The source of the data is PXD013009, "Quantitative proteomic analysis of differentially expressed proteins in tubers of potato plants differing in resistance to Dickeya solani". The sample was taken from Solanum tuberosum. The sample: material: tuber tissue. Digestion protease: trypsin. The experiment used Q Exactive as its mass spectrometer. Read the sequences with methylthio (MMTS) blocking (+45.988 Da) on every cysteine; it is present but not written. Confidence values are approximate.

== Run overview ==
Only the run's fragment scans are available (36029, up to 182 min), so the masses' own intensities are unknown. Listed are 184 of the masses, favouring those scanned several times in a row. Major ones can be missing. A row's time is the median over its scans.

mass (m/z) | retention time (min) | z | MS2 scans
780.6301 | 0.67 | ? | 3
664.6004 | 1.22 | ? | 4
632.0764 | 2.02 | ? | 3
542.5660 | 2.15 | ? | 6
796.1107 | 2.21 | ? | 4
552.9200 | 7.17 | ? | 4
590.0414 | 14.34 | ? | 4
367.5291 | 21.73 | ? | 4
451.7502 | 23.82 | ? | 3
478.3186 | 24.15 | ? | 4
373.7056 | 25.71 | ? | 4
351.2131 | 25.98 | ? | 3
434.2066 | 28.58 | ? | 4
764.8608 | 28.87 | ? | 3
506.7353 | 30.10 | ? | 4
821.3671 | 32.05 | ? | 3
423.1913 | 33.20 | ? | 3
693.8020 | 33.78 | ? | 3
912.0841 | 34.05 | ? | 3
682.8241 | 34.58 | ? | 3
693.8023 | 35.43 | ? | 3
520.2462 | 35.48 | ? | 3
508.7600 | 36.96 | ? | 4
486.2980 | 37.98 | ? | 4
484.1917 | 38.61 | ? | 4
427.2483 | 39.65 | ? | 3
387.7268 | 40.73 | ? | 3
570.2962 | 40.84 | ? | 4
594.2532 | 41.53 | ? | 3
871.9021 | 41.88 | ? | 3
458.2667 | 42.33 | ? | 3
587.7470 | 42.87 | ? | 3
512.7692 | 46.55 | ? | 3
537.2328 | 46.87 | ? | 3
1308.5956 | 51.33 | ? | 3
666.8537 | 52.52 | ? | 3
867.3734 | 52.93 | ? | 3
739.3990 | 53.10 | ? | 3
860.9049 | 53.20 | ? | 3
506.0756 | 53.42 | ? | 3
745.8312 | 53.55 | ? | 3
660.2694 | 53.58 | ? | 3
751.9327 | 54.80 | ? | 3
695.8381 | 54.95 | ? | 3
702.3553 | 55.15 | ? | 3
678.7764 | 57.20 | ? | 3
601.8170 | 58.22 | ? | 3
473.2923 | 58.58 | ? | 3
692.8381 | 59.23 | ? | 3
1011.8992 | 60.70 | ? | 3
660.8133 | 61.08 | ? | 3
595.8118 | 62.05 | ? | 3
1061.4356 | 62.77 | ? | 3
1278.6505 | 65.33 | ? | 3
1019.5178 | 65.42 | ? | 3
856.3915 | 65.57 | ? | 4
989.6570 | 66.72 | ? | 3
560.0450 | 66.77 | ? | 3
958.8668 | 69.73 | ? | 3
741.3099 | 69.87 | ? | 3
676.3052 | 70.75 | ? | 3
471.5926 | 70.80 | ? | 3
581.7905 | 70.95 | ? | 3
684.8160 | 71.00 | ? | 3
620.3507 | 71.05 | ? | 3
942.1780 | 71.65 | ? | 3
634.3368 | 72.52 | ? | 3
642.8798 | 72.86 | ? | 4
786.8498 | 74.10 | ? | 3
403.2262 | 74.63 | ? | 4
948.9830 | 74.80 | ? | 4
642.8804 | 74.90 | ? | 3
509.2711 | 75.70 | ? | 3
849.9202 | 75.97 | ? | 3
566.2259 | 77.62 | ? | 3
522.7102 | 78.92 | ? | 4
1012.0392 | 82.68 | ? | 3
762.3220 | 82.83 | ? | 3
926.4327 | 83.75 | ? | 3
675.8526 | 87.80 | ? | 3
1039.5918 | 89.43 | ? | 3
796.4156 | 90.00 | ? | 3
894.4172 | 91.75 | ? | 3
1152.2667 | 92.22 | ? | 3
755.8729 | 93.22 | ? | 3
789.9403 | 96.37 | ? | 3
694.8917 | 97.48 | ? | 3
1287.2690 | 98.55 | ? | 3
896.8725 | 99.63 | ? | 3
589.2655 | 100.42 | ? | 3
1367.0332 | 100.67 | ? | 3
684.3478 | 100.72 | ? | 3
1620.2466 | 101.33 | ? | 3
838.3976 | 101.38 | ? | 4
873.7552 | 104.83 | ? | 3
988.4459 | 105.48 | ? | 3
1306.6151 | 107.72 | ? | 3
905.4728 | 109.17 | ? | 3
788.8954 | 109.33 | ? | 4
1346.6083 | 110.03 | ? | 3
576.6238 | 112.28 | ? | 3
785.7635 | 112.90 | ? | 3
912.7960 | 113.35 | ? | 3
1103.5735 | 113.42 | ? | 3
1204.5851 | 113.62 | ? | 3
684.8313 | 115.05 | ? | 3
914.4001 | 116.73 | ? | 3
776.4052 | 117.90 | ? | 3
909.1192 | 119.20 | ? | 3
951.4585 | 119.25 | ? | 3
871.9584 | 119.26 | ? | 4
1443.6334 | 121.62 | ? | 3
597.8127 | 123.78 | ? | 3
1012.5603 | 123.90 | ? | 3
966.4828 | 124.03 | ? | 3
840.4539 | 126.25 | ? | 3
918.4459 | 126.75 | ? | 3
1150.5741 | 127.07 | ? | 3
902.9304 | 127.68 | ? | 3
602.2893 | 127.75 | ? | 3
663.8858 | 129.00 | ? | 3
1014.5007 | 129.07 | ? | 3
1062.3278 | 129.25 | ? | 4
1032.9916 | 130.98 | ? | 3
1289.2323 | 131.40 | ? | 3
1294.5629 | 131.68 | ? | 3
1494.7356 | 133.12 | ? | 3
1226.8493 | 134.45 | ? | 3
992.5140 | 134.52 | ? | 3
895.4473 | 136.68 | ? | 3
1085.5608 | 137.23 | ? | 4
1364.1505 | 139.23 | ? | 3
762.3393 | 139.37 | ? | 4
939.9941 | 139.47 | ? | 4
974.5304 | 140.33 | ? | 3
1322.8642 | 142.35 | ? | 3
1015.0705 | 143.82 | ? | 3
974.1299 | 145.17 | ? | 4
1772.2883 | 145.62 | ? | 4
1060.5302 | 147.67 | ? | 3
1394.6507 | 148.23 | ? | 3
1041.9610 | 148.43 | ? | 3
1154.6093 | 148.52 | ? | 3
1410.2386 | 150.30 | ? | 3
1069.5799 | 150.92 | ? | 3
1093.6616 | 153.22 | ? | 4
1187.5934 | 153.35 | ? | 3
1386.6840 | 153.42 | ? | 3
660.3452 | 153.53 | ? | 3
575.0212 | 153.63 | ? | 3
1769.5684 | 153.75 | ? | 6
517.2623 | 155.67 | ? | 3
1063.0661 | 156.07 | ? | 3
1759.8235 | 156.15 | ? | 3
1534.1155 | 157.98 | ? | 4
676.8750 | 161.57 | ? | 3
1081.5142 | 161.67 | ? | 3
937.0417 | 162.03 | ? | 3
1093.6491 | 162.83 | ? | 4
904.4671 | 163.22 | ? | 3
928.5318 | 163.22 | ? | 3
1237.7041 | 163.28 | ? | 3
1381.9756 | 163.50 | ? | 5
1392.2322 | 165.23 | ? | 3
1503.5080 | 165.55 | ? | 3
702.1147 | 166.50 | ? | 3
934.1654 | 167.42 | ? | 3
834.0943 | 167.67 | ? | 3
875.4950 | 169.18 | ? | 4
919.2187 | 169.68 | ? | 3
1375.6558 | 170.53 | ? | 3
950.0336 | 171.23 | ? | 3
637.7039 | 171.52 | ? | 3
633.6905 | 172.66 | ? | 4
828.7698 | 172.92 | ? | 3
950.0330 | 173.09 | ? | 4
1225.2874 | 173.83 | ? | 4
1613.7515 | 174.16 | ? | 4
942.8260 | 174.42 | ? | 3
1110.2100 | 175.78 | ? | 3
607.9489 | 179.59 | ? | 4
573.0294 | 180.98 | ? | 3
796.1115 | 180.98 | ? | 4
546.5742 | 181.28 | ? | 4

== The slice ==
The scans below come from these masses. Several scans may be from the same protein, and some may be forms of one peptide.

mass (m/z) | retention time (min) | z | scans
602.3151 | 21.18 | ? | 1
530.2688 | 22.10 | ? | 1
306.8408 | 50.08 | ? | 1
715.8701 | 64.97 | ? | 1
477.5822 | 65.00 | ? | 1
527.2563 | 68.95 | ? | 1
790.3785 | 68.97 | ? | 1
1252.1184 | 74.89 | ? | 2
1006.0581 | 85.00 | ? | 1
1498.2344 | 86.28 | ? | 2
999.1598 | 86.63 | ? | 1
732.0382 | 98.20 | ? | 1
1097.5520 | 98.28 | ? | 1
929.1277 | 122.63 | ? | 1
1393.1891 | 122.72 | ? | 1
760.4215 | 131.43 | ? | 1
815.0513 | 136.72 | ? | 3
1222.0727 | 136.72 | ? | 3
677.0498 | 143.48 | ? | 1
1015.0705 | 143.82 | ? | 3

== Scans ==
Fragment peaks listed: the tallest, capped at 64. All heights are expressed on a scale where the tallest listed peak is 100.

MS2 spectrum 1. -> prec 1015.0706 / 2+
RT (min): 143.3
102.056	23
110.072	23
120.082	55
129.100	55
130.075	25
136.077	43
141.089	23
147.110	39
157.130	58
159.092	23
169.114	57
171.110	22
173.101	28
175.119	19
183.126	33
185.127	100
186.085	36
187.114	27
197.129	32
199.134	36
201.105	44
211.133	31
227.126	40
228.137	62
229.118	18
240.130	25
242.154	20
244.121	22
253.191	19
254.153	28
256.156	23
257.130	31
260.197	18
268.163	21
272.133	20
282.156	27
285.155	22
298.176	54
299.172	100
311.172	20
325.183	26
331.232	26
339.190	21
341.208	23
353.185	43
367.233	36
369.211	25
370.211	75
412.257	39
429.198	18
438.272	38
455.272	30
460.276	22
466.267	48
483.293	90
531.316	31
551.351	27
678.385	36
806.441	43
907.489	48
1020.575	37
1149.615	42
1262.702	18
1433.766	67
Interpretation: ALLNAIGNLELTGAFAEALK
Chance of being right: 99%
Alternatives: nothing close
Source protein: Alpha-1,4 glucan phosphorylase L-1 isozyme, chloroplastic/amyloplastic (P04045)
Matched peaks:
mz,ion
102.056,E immonium
120.082,F immonium
185.127,b2
260.197,y2
285.155,IGN internal
299.172,LNA internal
331.232,y3
412.257,b4
460.276,y4
466.267,b5-NH3
483.293,b5
531.316,y5
678.385,y6
806.441,y8
907.489,y9
1020.575,y10
1149.615,y11
1262.702,y12
1433.766,y14

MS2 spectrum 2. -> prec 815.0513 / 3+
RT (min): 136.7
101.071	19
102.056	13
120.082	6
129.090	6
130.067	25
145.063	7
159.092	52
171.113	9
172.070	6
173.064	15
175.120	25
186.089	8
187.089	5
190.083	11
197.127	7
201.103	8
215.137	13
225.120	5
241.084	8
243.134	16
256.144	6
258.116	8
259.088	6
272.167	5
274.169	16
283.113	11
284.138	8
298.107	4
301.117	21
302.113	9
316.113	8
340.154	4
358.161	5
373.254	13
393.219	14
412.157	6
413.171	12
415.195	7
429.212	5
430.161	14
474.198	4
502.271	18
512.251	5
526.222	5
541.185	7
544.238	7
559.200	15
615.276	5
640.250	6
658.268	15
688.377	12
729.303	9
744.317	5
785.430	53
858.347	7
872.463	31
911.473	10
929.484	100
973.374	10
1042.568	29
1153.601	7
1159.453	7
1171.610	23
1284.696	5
Interpretation: DGQEEVAEDWLEIGSPWEVVR
Chance of being right: 99%
Alternatives: nothing close
Source protein: Alpha-1,4 glucan phosphorylase L-1 isozyme, chloroplastic/amyloplastic (P04045)
Matched peaks:
mz,ion
101.071,Q immonium
102.056,E immonium
145.063,a2
159.092,W immonium
171.113,VA internal
175.120,y1
186.089,GQ internal
215.137,LE-CO internal
243.134,LE internal
256.144,PW-CO internal
284.138,PW internal
301.117,b3
302.113,DW internal
316.113,AED internal
358.161,EEV internal
373.254,y3
393.219,y6(2+)
415.195,DWL internal
429.212,WLE internal
430.161,b4
512.251,PWEV internal
541.185,b5-H2O
544.238,EDWL internal
559.200,b5
658.268,b6
688.377,y5
729.303,b7
785.430,y6
858.347,b8
872.463,y7
911.473,y8-H2O
929.484,y8
973.374,b9
1042.568,y9
1153.601,y10-H2O
1159.453,b10
1171.610,y10
1284.696,y11

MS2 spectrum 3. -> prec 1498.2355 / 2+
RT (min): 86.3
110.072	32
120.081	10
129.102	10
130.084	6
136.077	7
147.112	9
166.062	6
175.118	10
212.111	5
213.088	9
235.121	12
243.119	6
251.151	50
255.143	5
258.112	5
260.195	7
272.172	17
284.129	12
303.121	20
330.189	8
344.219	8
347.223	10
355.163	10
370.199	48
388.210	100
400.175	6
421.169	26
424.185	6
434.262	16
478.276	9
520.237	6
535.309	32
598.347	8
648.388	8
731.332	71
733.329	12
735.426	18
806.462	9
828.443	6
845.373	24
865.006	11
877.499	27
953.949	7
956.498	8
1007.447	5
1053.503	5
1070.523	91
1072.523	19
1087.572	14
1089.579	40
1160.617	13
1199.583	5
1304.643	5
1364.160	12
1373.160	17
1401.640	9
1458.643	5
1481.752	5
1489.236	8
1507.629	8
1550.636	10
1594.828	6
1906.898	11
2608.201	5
Interpretation: IHHPITEQGGESDLSSFAPDAASITSSIK
Chance of being right: 99%
Alternatives: nothing close
Source protein: Alpha-1,4 glucan phosphorylase L-1 isozyme, chloroplastic/amyloplastic (P04045)
Matched peaks:
mz,ion
110.072,H immonium
120.081,F immonium
129.102,y1-H2O
130.084,y1-NH3
147.112,y1
213.088,PD internal
235.121,HP internal
251.151,b2
260.195,y2
355.163,APDA internal
370.199,b3-H2O
388.210,b3
434.262,y4
535.309,y5
598.347,b5
648.388,y6
735.426,y7
806.462,y8
828.443,b7
877.499,y9
953.949,b18(2+)
956.498,b8
1053.503,b10-NH3
1089.579,y11
1160.617,y12
1199.583,b11
1304.643,y26(2+)
1364.160,y27-H2O(2+)
1373.160,y27(2+)
1401.640,b13
1481.752,y15
1489.236,precursor-H2O(2+)
1594.828,y16
1906.898,b18

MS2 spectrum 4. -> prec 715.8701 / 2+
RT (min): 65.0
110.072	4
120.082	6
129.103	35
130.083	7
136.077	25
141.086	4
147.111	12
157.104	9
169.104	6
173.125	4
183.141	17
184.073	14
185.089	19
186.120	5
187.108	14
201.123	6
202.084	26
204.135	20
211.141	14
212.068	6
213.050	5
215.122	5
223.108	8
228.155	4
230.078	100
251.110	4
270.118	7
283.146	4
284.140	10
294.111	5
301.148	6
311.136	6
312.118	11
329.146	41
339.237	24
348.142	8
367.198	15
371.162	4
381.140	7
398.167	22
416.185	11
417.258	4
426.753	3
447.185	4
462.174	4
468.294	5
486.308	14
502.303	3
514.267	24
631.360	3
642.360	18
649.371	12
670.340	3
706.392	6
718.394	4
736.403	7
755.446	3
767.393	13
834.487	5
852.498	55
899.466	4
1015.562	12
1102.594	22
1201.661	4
Interpretation: NDVSYPIKFYGK
Chance of being right: 99%
Alternatives: nothing close
Source protein: Alpha-1,4 glucan phosphorylase L-1 isozyme, chloroplastic/amyloplastic (P04045)
Matched peaks:
mz,ion
120.082,F immonium
129.103,y1-H2O
136.077,Y immonium
147.111,y1
187.108,y2-NH3
202.084,a2
204.135,y2
212.068,b2-H2O
213.050,b2-NH3
230.078,b2
301.148,a3
311.136,b3-H2O
312.118,b3-NH3
329.146,b3
339.237,PIK internal
367.198,y3
398.167,b4-H2O
426.753,y7(2+)
486.308,PIKF internal
502.303,YPIK internal
514.267,y4
642.360,y5
649.371,PIKFY internal
706.392,PIKFYG internal
755.446,y6
852.498,y7
899.466,b8-H2O
1015.562,y8
1102.594,y9
1201.661,y10

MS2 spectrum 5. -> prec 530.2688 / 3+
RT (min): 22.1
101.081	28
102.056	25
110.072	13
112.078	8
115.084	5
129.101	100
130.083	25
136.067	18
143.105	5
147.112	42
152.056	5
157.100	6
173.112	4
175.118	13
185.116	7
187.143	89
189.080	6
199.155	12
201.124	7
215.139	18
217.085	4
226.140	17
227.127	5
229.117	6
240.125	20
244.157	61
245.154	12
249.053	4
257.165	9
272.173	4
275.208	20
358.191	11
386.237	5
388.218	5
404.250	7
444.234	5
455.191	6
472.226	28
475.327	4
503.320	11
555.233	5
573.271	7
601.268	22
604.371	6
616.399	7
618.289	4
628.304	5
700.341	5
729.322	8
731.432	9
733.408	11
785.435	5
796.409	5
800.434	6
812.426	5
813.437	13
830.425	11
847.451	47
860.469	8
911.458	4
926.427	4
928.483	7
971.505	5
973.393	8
Interpretation: RSNNEQEDIVEKK
Chance of being right: 99%
Alternatives: nothing close
Source protein: RING-type domain-containing protein (KY290_006147, A0ABQ7WGL6)
Matched peaks:
mz,ion
102.056,E immonium
129.101,y1-H2O
147.112,y1
275.208,y2
386.237,y3-H2O
404.250,y3
455.191,b4-NH3
472.226,b4
503.320,y4
573.271,a5
601.268,b5
616.399,y5
729.322,b6
731.432,y6
860.469,y7
971.505,y8-NH3
973.393,b8

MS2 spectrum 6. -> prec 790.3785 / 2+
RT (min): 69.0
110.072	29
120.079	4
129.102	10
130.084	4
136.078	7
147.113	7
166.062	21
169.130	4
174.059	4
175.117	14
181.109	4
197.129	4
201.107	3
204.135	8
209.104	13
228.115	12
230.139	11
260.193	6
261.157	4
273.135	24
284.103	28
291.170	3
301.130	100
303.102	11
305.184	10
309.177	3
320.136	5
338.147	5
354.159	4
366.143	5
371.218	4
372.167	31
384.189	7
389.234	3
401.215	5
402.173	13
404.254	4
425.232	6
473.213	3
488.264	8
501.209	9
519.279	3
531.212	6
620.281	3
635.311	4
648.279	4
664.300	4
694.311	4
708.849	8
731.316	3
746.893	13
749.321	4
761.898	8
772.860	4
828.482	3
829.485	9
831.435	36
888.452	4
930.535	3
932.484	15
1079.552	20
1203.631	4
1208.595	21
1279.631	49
Interpretation: YHAEFTPVFSPER
Chance of being right: 99%
Alternatives: nothing close
Source protein: Alpha-1,4 glucan phosphorylase L-1 isozyme, chloroplastic/amyloplastic (P04045)
Matched peaks:
mz,ion
110.072,H immonium
120.079,F immonium
136.078,Y immonium
175.117,y1
181.109,HA-CO internal
197.129,PV internal
209.104,HA internal
273.135,a2
301.130,b2
320.136,HAE-H2O internal
338.147,HAE internal
354.159,b3-H2O
372.167,b3
384.189,y3-NH3
401.215,y3
473.213,a4
501.209,b4
620.281,a5
635.311,y5
648.279,b5
708.849,y12(2+)
731.316,b6-H2O
749.321,b6
831.435,y7
932.484,y8
1079.552,y9
1208.595,y10
1279.631,y11

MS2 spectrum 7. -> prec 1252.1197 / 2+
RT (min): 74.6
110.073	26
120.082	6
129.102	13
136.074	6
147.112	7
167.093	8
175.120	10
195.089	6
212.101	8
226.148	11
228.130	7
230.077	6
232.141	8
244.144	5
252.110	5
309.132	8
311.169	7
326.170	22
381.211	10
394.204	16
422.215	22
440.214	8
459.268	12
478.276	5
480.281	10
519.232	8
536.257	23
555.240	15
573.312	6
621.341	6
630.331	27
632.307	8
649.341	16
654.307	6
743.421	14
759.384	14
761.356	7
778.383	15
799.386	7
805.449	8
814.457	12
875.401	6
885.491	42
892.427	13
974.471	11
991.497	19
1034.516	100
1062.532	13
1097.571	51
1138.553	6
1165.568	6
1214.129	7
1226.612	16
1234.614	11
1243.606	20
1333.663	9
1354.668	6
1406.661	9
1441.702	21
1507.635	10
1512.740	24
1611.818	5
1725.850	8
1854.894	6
Interpretation: NLGHNLENVASQEPDAALGNGGLGR
Chance of being right: 99%
Alternatives: nothing close
Source protein: Alpha-1,4 glucan phosphorylase L-1 isozyme, chloroplastic/amyloplastic (P04045)
Matched peaks:
mz,ion
110.073,H immonium
167.093,GH-CO internal
175.120,y1
195.089,GH internal
232.141,y2
252.110,HN internal
309.132,GHN internal
422.215,b4
459.268,y5
519.232,b5-NH3
536.257,b5
573.312,y6
630.331,y7
649.341,b6
743.421,y8
761.356,b7-NH3
778.383,b7
814.457,y9
875.401,b8-NH3
885.491,y10
892.427,b8
974.471,b9-NH3
991.497,b9
1062.532,b10
1097.571,y12
1138.553,y23(2+)
1226.612,y13
1243.606,precursor-NH3(2+)
1354.668,y14
1406.661,b13
1441.702,y15
1512.740,y16
1611.818,y17
1725.850,y18
1854.894,y19

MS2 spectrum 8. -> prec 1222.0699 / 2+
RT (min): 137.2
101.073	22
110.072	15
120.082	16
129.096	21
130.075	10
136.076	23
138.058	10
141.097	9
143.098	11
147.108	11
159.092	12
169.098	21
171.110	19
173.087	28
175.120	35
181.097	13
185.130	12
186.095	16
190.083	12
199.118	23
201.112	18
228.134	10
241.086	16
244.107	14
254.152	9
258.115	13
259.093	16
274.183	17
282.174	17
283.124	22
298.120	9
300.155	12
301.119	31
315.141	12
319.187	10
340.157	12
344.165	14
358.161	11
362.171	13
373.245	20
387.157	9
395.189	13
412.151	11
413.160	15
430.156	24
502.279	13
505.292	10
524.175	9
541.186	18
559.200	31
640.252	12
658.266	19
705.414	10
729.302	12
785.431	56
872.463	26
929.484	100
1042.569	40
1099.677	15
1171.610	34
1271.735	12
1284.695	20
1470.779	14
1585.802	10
The same neutral mass as scan 2, at another charge. The peaks in common include scan 2's b7, y1, y6, y7, y8, y9, y10 and y11.
Interpretation: DGQEEVAEDWLEIGSPWEVVR
Chance of being right: 99%
Alternatives: nothing close
Source protein: Alpha-1,4 glucan phosphorylase L-1 isozyme, chloroplastic/amyloplastic (P04045)
Matched peaks:
mz,ion
159.092,W immonium
175.120,y1
259.093,EE internal
300.155,EVA internal
301.119,b3
358.161,EEV internal
412.151,b4-H2O
430.156,b4
541.186,b5-H2O
559.200,b5
640.252,b6-H2O
658.266,b6
729.302,b7
785.431,y6
872.463,y7
929.484,y8
1042.569,y9
1171.610,y10
1284.695,y11
1470.779,y12
1585.802,y13

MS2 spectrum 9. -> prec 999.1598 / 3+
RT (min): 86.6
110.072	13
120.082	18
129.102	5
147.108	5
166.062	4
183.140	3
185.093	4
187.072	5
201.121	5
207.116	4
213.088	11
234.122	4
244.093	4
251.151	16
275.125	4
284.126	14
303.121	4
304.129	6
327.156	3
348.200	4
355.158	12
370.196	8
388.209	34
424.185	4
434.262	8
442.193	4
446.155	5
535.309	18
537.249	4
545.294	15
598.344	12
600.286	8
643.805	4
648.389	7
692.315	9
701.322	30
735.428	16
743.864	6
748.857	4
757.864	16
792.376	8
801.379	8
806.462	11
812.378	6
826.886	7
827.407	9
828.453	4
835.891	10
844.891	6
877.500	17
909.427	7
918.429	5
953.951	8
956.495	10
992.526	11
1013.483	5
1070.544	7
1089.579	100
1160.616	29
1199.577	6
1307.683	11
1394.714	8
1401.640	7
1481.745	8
Same neutral mass as scan 3, in a different charge state and at about the same time. Shared peaks include that scan's y5, y6, y7, y8, y9, y11, y12 and y15.
Interpretation: IHHPITEQGGESDLSSFAPDAASITSSIK
Chance of being right: 99%
Alternatives: nothing close
Source protein: Alpha-1,4 glucan phosphorylase L-1 isozyme, chloroplastic/amyloplastic (P04045)
Matched peaks:
mz,ion
110.072,H immonium
120.082,F immonium
129.102,y1-H2O
185.093,PD-CO internal
187.072,GE internal
213.088,PD internal
244.093,GGE internal
251.151,b2
275.125,HH internal
284.126,APD internal
348.200,HPI internal
370.196,b3-H2O
388.209,b3
434.262,y4
442.193,PDAAS internal
535.309,y5
545.294,y11(2+)
598.344,b5
600.286,b11(2+)
643.805,b12(2+)
648.389,y6
692.315,b13-H2O(2+)
701.322,b13(2+)
735.428,y7
748.857,b14-H2O(2+)
757.864,b14(2+)
792.376,b15-H2O(2+)
801.379,b15(2+)
806.462,y8
835.891,b16-H2O(2+)
844.891,b16(2+)
877.500,y9
909.427,b17-H2O(2+)
918.429,b17(2+)
953.951,b18(2+)
956.495,b8
992.526,y10
1070.544,b10
1089.579,y11
1160.616,y12
1199.577,b11
1307.683,y13
1394.714,y14
1401.640,b13
1481.745,y15

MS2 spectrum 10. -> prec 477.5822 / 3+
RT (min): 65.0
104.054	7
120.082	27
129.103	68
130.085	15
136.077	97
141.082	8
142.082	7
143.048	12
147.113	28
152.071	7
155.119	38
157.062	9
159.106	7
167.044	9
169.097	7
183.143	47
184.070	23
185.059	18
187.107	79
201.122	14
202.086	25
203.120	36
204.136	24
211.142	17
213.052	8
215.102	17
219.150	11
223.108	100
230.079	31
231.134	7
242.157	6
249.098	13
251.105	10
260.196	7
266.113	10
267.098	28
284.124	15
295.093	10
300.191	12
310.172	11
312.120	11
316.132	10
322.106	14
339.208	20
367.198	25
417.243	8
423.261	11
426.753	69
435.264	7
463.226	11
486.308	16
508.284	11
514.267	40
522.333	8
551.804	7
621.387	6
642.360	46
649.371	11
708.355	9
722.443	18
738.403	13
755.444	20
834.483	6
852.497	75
Same neutral mass as scan 4, in a different charge state and at about the same time. Shared peaks include that scan's y1, y2, y3, y4, y5, y6, y7 and y7(2+).
Interpretation: NDVSYPIKFYGK
Chance of being right: 99%
Alternatives: nothing close
Source protein: Alpha-1,4 glucan phosphorylase L-1 isozyme, chloroplastic/amyloplastic (P04045)
Matched peaks:
mz,ion
120.082,F immonium
129.103,y1-H2O
130.085,y1-NH3
136.077,Y immonium
147.113,y1
187.107,y2-NH3
202.086,a2
204.136,y2
211.142,PI internal
213.052,b2-NH3
215.102,DV internal
223.108,SY-CO internal
230.079,b2
251.105,SY internal
312.120,b3-NH3
367.198,y3
426.753,y7(2+)
486.308,PIKF internal
508.284,y8(2+)
514.267,y4
551.804,y9(2+)
642.360,y5
649.371,PIKFY internal
755.444,y6
852.497,y7

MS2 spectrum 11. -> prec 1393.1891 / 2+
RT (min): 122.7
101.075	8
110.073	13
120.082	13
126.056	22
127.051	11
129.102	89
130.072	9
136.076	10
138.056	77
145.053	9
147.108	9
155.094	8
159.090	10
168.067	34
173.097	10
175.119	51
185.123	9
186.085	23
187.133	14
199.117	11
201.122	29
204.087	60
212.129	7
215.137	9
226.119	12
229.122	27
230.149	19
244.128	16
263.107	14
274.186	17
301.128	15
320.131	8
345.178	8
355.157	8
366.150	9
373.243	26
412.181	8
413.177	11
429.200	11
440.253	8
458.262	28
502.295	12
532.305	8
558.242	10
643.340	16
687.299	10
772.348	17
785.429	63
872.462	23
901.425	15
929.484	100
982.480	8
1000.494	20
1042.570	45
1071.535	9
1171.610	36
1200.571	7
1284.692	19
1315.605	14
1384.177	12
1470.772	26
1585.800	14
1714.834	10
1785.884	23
Relative to scan 2, the neutral mass is about 342.23 Da heavier. The peaks in common include that scan's y1, y6, y7, y8, y9, y10 and y11. Moved by the same mass: scan 2's b3 to 643.340 (b6 here), b5 to 901.425 (b8 here), b6 to 1000.494 (b9 here), b7 to 1071.535 (b10 here), b8 to 1200.571 (b11 here).
Interpretation: ITKDGQEEVAEDWLEIGSPWEVVR
Chance of being right: 99%
Alternatives: nothing close
Source protein: Alpha-1,4 glucan phosphorylase L-1 isozyme, chloroplastic/amyloplastic (P04045)
Matched peaks:
mz,ion
159.090,W immonium
175.119,y1
215.137,b2
230.149,TK internal
244.128,KD internal
274.186,y2
345.178,TKD internal
429.200,EEVA internal
440.253,b4-H2O
458.262,b4
502.295,y4
643.340,b6
785.429,y6
872.462,y7
901.425,b8
929.484,y8
982.480,b9-H2O
1000.494,b9
1042.570,y9
1071.535,b10
1171.610,y10
1200.571,b11
1284.692,y11
1315.605,b12
1384.177,precursor-H2O(2+)
1470.772,y12
1585.800,y13
1714.834,y14
1785.884,y15

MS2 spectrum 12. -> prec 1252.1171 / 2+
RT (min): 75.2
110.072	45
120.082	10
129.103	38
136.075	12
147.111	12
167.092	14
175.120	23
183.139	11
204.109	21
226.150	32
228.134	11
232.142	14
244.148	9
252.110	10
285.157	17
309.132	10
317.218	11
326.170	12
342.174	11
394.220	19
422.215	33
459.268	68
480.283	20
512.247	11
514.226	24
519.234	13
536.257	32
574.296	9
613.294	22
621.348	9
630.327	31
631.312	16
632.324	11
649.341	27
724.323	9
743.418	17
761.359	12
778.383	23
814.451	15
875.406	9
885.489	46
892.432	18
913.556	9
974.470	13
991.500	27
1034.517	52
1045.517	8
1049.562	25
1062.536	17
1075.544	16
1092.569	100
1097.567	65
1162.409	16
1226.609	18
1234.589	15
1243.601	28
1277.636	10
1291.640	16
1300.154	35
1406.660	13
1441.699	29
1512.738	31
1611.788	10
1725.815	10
Same precursor as scan 7. Recurring here: scan 7's y8, y9, y10, y12, y13, y15, y16 and y17.
Interpretation: NLGHNLENVASQEPDAALGNGGLGR
Chance of being right: 99%
Alternatives: nothing close
Source protein: Alpha-1,4 glucan phosphorylase L-1 isozyme, chloroplastic/amyloplastic (P04045)
Matched peaks:
mz,ion
110.072,H immonium
175.120,y1
228.134,b2
232.142,y2
252.110,HN internal
285.157,b3
309.132,GHN internal
342.174,LGNG internal
394.220,a4
422.215,b4
459.268,y5
519.234,b5-NH3
536.257,b5
613.294,y7-NH3
621.348,a6
630.327,y7
632.324,b6-NH3
649.341,b6
743.418,y8
761.359,b7-NH3
778.383,b7
814.451,y9
875.406,b8-NH3
885.489,y10
892.432,b8
974.470,b9-NH3
991.500,b9
1045.517,b10-NH3
1062.536,b10
1097.567,y12
1226.609,y13
1243.601,precursor-NH3(2+)
1277.636,b12
1406.660,b13
1441.699,y15
1512.738,y16
1611.788,y17

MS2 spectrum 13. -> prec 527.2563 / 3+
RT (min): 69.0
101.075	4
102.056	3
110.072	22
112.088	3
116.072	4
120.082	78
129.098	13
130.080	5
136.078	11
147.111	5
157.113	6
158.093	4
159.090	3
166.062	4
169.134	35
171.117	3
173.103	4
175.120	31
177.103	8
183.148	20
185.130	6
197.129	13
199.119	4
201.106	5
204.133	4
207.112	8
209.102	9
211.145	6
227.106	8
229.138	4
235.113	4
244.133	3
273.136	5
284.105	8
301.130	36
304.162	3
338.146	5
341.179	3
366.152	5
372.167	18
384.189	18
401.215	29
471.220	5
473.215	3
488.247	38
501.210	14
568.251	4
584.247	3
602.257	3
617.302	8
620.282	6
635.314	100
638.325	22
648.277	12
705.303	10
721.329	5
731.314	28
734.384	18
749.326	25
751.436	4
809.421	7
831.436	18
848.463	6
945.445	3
The same neutral mass as scan 6, at another charge and at about the same time. The peaks in common include scan 6's b3, b4, b5, b6, y1, y3, y5 and y7.
Interpretation: YHAEFTPVFSPER
Chance of being right: 99%
Alternatives: nothing close
Source protein: Alpha-1,4 glucan phosphorylase L-1 isozyme, chloroplastic/amyloplastic (P04045)
Matched peaks:
mz,ion
102.056,E immonium
110.072,H immonium
112.088,R-NH3 immonium
120.082,F immonium
136.078,Y immonium
158.093,y1-NH3
169.134,PV-CO internal
175.120,y1
197.129,PV internal
209.102,HA internal
273.136,a2
301.130,b2
304.162,y2
338.146,HAE internal
372.167,b3
384.189,y3-NH3
401.215,y3
471.220,y4-NH3
473.215,a4
488.247,y4
501.210,b4
617.302,y5-H2O
620.282,a5
635.314,y5
648.277,b5
721.329,a6
731.314,b6-H2O
734.384,y6
749.326,b6
831.436,y7
945.445,b8

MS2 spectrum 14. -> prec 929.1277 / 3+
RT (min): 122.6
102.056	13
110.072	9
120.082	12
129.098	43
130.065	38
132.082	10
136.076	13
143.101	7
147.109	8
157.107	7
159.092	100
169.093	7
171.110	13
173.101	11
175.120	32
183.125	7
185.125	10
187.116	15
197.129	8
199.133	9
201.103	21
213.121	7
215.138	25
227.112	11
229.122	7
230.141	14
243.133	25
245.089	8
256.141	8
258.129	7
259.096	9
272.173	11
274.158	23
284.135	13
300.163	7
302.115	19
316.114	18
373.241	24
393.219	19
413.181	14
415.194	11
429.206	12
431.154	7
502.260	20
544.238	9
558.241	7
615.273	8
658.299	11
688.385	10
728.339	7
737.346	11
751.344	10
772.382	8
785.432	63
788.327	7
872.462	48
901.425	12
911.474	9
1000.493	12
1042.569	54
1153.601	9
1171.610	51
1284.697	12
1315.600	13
The same neutral mass as scan 11, in a different charge state and at about the same time. Recurring here: that scan's b9, b12, y1, y6, y7, y9, y10 and y11.
Interpretation: ITKDGQEEVAEDWLEIGSPWEVVR
Chance of being right: 99%
Alternatives: nothing close
Source protein: Alpha-1,4 glucan phosphorylase L-1 isozyme, chloroplastic/amyloplastic (P04045)
Matched peaks:
mz,ion
102.056,E immonium
157.107,y1-H2O
159.092,W immonium
175.120,y1
197.129,b2-H2O
215.138,b2
243.133,LE internal
302.115,DW internal
316.114,AED internal
393.219,y6(2+)
413.181,PWE internal
415.194,DWL internal
429.206,KDGQ internal
431.154,EDW internal
544.238,EDWL internal
658.299,b12(2+)
751.344,b13(2+)
772.382,b7
785.432,y6
872.462,y7
901.425,b8
911.474,y8-H2O
1000.493,b9
1042.569,y9
1153.601,y10-H2O
1171.610,y10
1284.697,y11
1315.600,b12

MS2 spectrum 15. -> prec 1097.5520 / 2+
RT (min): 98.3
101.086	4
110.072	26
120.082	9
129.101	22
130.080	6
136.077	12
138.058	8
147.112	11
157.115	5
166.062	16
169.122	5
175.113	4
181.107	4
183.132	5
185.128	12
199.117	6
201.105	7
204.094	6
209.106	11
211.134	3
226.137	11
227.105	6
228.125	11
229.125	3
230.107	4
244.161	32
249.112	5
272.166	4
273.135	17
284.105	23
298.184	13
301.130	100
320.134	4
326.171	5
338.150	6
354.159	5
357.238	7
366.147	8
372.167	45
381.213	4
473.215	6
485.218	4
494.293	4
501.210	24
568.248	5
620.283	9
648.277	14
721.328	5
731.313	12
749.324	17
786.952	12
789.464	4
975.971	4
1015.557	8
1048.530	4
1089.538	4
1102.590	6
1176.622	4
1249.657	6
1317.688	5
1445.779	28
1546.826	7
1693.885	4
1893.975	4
Compared with scan 13, the neutral mass is about 614.34 Da heavier. Shared peaks include that scan's b2, b3, b4, b5 and b6. Shifted by that mass: scan 13's y1 to 789.464 (y6 here), y3 to 1015.557 (y8 here), y4 to 1102.590 (y9 here), y5 to 1249.657 (y10 here), y7 to 1445.779 (y12 here).
Interpretation: YHAEFTPVFSPERFELPK
Chance of being right: 99%
Alternatives: nothing close
Source protein: Alpha-1,4 glucan phosphorylase L-1 isozyme, chloroplastic/amyloplastic (P04045)
Matched peaks:
mz,ion
110.072,H immonium
120.082,F immonium
129.101,y1-H2O
136.077,Y immonium
147.112,y1
227.105,PE internal
273.135,a2
301.130,b2
354.159,b3-H2O
372.167,b3
473.215,a4
485.218,HAEF internal
501.210,b4
620.283,a5
648.277,b5
721.328,a6
731.313,b6-H2O
749.324,b6
789.464,y6
975.971,b16(2+)
1015.557,y8
1102.590,y9
1249.657,y10
1445.779,y12
1546.826,y13
1693.885,y14
1893.975,y16

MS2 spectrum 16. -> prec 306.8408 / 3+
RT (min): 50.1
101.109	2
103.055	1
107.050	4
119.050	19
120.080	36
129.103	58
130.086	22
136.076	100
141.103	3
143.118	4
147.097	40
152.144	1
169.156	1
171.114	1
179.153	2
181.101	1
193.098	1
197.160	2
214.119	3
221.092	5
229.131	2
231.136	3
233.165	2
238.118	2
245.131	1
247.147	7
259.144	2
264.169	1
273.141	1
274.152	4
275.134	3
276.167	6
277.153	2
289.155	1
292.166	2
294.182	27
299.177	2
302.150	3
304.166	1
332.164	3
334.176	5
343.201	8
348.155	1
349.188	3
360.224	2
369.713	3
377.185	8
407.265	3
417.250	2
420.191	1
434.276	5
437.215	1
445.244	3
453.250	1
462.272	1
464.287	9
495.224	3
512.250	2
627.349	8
Interpretation: YKYGLFK
Chance of being right: 95%
Alternatives: nothing close
Source protein: Alpha-1,4 glucan phosphorylase L-1 isozyme, chloroplastic/amyloplastic (P04045)
Matched peaks:
mz,ion
101.109,K immonium
120.080,F immonium
129.103,y1-H2O
130.086,y1-NH3
136.076,Y immonium
143.118,GL-CO internal
171.114,GL internal
193.098,YG-CO internal
221.092,YG internal
264.169,a2
274.152,b2-H2O
277.153,y2-NH3
292.166,b2
294.182,y2
304.166,b5-H2O(2+)
334.176,YGL internal
349.188,KYG internal
369.713,y6-NH3(2+)
407.265,y3
437.215,b3-H2O
462.272,KYGL internal
464.287,y4
495.224,b4-NH3
512.250,b4
627.349,y5

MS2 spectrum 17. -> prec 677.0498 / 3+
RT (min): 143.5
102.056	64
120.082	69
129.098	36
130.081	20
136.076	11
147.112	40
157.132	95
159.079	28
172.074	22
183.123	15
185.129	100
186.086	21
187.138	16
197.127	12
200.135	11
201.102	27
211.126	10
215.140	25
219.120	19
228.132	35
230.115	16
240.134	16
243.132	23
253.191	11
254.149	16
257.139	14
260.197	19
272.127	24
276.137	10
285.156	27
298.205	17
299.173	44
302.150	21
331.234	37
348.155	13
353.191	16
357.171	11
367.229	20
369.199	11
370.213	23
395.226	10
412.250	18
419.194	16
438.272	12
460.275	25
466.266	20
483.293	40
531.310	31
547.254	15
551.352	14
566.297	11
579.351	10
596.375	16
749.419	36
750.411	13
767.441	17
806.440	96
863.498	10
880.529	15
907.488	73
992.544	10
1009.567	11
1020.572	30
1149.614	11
The same neutral mass as scan 1, in a different charge state and at about the same time. Recurring here: that scan's y2, y3, y4, y5, y8, y9, y10 and y11.
Interpretation: ALLNAIGNLELTGAFAEALK
Chance of being right: 99%
Alternatives: nothing close
Source protein: Alpha-1,4 glucan phosphorylase L-1 isozyme, chloroplastic/amyloplastic (P04045)
Matched peaks:
mz,ion
102.056,E immonium
120.082,F immonium
147.112,y1
157.132,a2
185.129,b2
186.086,NA internal
197.127,LT-H2O internal
215.140,LT internal
228.132,LN internal
230.115,TGA internal
243.132,LE internal
260.197,y2
276.137,GAF internal
285.156,IGN internal
299.173,LNA internal
331.234,y3
348.155,FAE internal
395.226,b4-NH3
412.250,b4
419.194,AFAE internal
460.275,y4
466.266,b5-NH3
483.293,b5
531.310,y5
579.351,b6-NH3
596.375,b6
749.419,y7
750.411,b8-NH3
767.441,b8
806.440,y8
863.498,b9-NH3
880.529,b9
907.488,y9
992.544,b10-NH3
1009.567,b10
1020.572,y10
1149.614,y11

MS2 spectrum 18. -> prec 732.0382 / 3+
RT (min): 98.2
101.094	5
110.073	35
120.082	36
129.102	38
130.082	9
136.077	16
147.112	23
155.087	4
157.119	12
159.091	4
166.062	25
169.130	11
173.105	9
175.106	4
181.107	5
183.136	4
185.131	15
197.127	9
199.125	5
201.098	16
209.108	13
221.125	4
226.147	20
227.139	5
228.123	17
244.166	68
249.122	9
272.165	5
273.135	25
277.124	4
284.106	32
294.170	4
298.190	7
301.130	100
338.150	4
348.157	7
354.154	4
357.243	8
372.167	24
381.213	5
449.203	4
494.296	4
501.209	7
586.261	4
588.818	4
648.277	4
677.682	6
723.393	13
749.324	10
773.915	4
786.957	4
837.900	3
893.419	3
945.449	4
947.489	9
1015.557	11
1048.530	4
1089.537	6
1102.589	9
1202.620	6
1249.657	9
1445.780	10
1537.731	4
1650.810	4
Same neutral mass as scan 15, at another charge and at about the same time. Shared peaks include scan 15's b4, b5, b6, y1, y8, y9, y10 and y12.
Interpretation: YHAEFTPVFSPERFELPK
Chance of being right: 99%
Alternatives: nothing close
Source protein: Alpha-1,4 glucan phosphorylase L-1 isozyme, chloroplastic/amyloplastic (P04045)
Matched peaks:
mz,ion
110.073,H immonium
120.082,F immonium
129.102,y1-H2O
136.077,Y immonium
147.112,y1
197.127,PV internal
227.139,y2-NH3
244.166,y2
249.122,FT internal
273.135,a2
301.130,b2
348.157,AEF internal
354.154,b3-H2O
372.167,b3
449.203,AEFT internal
501.209,b4
648.277,b5
677.682,y17(3+)
723.393,y12(2+)
749.324,b6
773.915,y13(2+)
945.449,b8
947.489,y16(2+)
1015.557,y8
1102.589,y9
1249.657,y10
1445.780,y12

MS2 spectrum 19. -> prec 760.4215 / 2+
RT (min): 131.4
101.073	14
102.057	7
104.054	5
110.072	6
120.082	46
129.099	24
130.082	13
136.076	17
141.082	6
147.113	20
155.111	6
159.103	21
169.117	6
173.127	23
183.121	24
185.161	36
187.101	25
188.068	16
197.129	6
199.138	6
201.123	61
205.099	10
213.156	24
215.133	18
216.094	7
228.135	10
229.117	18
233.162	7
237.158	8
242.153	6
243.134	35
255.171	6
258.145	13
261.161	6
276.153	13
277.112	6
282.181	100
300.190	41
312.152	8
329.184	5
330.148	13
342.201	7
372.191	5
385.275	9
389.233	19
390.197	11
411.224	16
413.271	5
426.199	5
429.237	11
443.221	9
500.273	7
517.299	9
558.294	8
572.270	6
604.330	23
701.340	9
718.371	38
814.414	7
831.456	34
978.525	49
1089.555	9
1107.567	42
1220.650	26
Interpretation: LSVLEFLNSQLEK
Chance of being right: 99%
Alternatives: nothing close
Source protein: RING-type domain-containing protein (KY290_006147, A0ABQ7WGL6)
Matched peaks:
mz,ion
120.082,F immonium
147.113,y1
173.127,a2
201.123,b2
228.135,LN internal
243.134,LE internal
258.145,y2-H2O
261.161,FL internal
276.153,y2
282.181,b3-H2O
300.190,b3
329.184,SQL internal
342.201,VLE internal
413.271,b4
429.237,SVLE internal
443.221,LNSQ internal
500.273,y4-NH3
517.299,y4
604.330,y5
701.340,y6-NH3
718.371,y6
831.456,y7
978.525,y8
1089.555,y9-H2O
1107.567,y9
1220.650,y10

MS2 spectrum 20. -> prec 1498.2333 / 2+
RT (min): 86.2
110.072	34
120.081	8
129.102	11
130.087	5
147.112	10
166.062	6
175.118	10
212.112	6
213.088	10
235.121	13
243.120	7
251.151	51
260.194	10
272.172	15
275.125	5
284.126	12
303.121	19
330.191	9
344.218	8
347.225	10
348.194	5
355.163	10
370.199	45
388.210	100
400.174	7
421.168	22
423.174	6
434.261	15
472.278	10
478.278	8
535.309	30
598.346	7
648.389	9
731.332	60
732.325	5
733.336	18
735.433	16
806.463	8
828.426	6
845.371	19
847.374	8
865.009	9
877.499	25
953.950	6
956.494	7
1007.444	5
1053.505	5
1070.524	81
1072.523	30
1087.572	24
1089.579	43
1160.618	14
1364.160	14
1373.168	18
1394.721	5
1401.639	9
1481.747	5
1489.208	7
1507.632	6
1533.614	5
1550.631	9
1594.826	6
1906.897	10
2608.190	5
The same precursor as scan 3 and at about the same time. The peaks in common include scan 3's y7, y8, y9, y11, y12, y15, y16 and y27(2+).
Interpretation: IHHPITEQGGESDLSSFAPDAASITSSIK
Chance of being right: 99%
Alternatives: nothing close
Source protein: Alpha-1,4 glucan phosphorylase L-1 isozyme, chloroplastic/amyloplastic (P04045)
Matched peaks:
mz,ion
110.072,H immonium
120.081,F immonium
129.102,y1-H2O
130.087,y1-NH3
147.112,y1
213.088,PD internal
235.121,HP internal
251.151,b2
260.194,y2
275.125,HH internal
284.126,APD internal
347.225,y3
355.163,APDA internal
370.199,b3-H2O
388.210,b3
434.261,y4
535.309,y5
598.346,b5
648.389,y6
735.433,y7
806.463,y8
828.426,b7
877.499,y9
953.950,b18(2+)
956.494,b8
1053.505,b10-NH3
1070.524,b10
1089.579,y11
1160.618,y12
1364.160,y27-H2O(2+)
1373.168,y27(2+)
1394.721,y14
1401.639,b13
1481.747,y15
1594.826,y16
1906.897,b18

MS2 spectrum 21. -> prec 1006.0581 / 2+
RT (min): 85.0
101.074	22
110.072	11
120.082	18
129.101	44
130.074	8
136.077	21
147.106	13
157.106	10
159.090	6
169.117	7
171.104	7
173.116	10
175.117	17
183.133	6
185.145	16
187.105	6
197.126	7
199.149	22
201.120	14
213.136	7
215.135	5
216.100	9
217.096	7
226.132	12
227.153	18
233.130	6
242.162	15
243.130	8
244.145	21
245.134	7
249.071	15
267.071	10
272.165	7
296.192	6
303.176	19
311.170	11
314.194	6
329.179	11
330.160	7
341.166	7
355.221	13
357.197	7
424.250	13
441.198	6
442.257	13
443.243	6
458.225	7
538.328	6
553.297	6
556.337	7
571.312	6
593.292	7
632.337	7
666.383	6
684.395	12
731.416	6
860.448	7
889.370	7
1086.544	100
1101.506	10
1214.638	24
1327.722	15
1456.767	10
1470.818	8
Interpretation: LLQSLELKPEEVSLEQR
Chance of being right: 99%
Alternatives: nothing close
Source protein: RING-type domain-containing protein (KY290_006147, A0ABQ7WGL6)
Matched peaks:
mz,ion
175.117,y1
303.176,y2
458.225,QSLE internal
538.328,b5-NH3
632.337,y5
666.383,b6-H2O
684.395,b6
860.448,y7
1086.544,y9
1214.638,y10
1327.722,y11
1456.767,y12

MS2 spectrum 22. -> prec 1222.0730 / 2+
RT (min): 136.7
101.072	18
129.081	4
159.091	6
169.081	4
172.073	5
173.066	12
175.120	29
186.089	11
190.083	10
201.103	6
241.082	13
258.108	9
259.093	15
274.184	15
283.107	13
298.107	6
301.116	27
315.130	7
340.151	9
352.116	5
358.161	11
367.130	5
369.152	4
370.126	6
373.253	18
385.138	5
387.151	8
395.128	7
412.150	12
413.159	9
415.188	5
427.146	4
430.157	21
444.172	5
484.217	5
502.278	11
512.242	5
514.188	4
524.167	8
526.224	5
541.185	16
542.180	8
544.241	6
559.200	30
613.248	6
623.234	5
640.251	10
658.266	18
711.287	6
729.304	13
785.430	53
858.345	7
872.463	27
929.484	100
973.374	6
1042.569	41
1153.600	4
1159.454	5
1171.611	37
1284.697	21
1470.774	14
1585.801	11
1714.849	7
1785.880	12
Same neutral mass as scan 2, at another charge and at about the same time. Recurring here: that scan's y1, y3, y6, y7, y8, y9, y10 and y11.
Interpretation: DGQEEVAEDWLEIGSPWEVVR
Chance of being right: 99%
Alternatives: nothing close
Source protein: Alpha-1,4 glucan phosphorylase L-1 isozyme, chloroplastic/amyloplastic (P04045)
Matched peaks:
mz,ion
101.072,Q immonium
159.091,W immonium
175.120,y1
186.089,GQ internal
241.082,EE-H2O internal
258.108,QE internal
259.093,EE internal
274.184,y2
283.107,b3-H2O
301.116,b3
315.130,GQE internal
340.151,EEV-H2O internal
358.161,EEV internal
373.253,y3
387.151,QEE internal
412.150,b4-H2O
430.157,b4
444.172,GQEE internal
541.185,b5-H2O
544.241,EDWL internal
559.200,b5
640.251,b6-H2O
658.266,b6
711.287,b7-H2O
729.304,b7
785.430,y6
858.345,b8
872.463,y7
929.484,y8
973.374,b9
1042.569,y9
1153.600,y10-H2O
1159.454,b10
1171.611,y10
1284.697,y11
1470.774,y12
1585.801,y13
1714.849,y14
1785.880,y15

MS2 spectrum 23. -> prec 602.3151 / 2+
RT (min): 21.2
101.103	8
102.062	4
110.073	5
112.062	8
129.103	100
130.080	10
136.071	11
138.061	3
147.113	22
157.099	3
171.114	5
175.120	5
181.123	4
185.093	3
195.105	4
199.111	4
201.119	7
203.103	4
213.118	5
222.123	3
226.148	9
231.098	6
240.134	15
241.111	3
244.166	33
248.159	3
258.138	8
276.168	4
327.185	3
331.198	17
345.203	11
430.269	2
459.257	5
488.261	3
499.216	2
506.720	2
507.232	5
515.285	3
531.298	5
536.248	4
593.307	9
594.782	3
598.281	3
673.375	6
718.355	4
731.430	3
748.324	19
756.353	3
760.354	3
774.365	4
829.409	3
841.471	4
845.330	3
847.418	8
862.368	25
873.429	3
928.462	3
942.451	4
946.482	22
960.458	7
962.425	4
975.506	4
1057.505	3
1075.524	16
Interpretation: KESGEAATVSPK
Chance of being right: 99%
Alternatives: nothing close
Source protein: RING-type domain-containing protein (KY290_006147, A0ABQ7WGL6)
Matched peaks:
mz,ion
129.103,y1-H2O
147.113,y1
240.134,b2-H2O
244.166,y2
331.198,y3
430.269,y4
593.307,precursor-H2O(2+)
673.375,y7
756.353,b8-H2O
774.365,b8
873.429,b9
928.462,y10-H2O
942.451,b10-H2O
946.482,y10
960.458,b10
1057.505,b11
1075.524,y11

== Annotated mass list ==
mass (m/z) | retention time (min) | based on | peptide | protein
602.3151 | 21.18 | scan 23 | KESGEAATVSPK | RING-type domain-containing protein (A0ABQ7WGL6)
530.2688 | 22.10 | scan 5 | RSNNEQEDIVEKK | RING-type domain-containing protein (A0ABQ7WGL6)
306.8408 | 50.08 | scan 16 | YKYGLFK | Alpha-1,4 glucan phosphorylase L-1 isozyme, chloroplastic/amyloplastic (P04045)
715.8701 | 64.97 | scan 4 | NDVSYPIKFYGK | Alpha-1,4 glucan phosphorylase L-1 isozyme, chloroplastic/amyloplastic (P04045)
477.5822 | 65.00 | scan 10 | NDVSYPIKFYGK | Alpha-1,4 glucan phosphorylase L-1 isozyme, chloroplastic/amyloplastic (P04045)
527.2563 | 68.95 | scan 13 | YHAEFTPVFSPER | Alpha-1,4 glucan phosphorylase L-1 isozyme, chloroplastic/amyloplastic (P04045)
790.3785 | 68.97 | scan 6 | YHAEFTPVFSPER | Alpha-1,4 glucan phosphorylase L-1 isozyme, chloroplastic/amyloplastic (P04045)
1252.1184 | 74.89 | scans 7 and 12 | NLGHNLENVASQEPDAALGNGGLGR | Alpha-1,4 glucan phosphorylase L-1 isozyme, chloroplastic/amyloplastic (P04045)
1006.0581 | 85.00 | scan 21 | LLQSLELKPEEVSLEQR | RING-type domain-containing protein (A0ABQ7WGL6)
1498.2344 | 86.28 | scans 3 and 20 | IHHPITEQGGESDLSSFAPDAASITSSIK | Alpha-1,4 glucan phosphorylase L-1 isozyme, chloroplastic/amyloplastic (P04045)
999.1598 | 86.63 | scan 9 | IHHPITEQGGESDLSSFAPDAASITSSIK | Alpha-1,4 glucan phosphorylase L-1 isozyme, chloroplastic/amyloplastic (P04045)
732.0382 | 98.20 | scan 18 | YHAEFTPVFSPERFELPK | Alpha-1,4 glucan phosphorylase L-1 isozyme, chloroplastic/amyloplastic (P04045)
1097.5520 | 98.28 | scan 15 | YHAEFTPVFSPERFELPK | Alpha-1,4 glucan phosphorylase L-1 isozyme, chloroplastic/amyloplastic (P04045)
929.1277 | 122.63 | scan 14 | ITKDGQEEVAEDWLEIGSPWEVVR | Alpha-1,4 glucan phosphorylase L-1 isozyme, chloroplastic/amyloplastic (P04045)
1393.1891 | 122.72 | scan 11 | ITKDGQEEVAEDWLEIGSPWEVVR | Alpha-1,4 glucan phosphorylase L-1 isozyme, chloroplastic/amyloplastic (P04045)
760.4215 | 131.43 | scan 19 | LSVLEFLNSQLEK | RING-type domain-containing protein (A0ABQ7WGL6)
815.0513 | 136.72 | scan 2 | DGQEEVAEDWLEIGSPWEVVR | Alpha-1,4 glucan phosphorylase L-1 isozyme, chloroplastic/amyloplastic (P04045)
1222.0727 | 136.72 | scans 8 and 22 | DGQEEVAEDWLEIGSPWEVVR | Alpha-1,4 glucan phosphorylase L-1 isozyme, chloroplastic/amyloplastic (P04045)
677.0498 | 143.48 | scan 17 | ALLNAIGNLELTGAFAEALK | Alpha-1,4 glucan phosphorylase L-1 isozyme, chloroplastic/amyloplastic (P04045)
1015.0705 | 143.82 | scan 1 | ALLNAIGNLELTGAFAEALK | Alpha-1,4 glucan phosphorylase L-1 isozyme, chloroplastic/amyloplastic (P04045)

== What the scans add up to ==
- Scans 1, 2, 3, 4, 6, 7, 8, 9, 10, 11, 12, 13, 14, 15, 16, 17, 18, 20 and 22: 9 peptides of Alpha-1,4 glucan phosphorylase L-1 isozyme, chloroplastic/amyloplastic (P04045). These scans cover residues 56-102, 146-190, 213-219 and 222-257 of its 966 residues.
- Scans 5, 19, 21 and 23: 4 peptides of RING-type domain-containing protein (KY290_006147, A0ABQ7WGL6). These scans cover residues 33-44, 189-201, 382-398 and 400-412 of its 415 residues.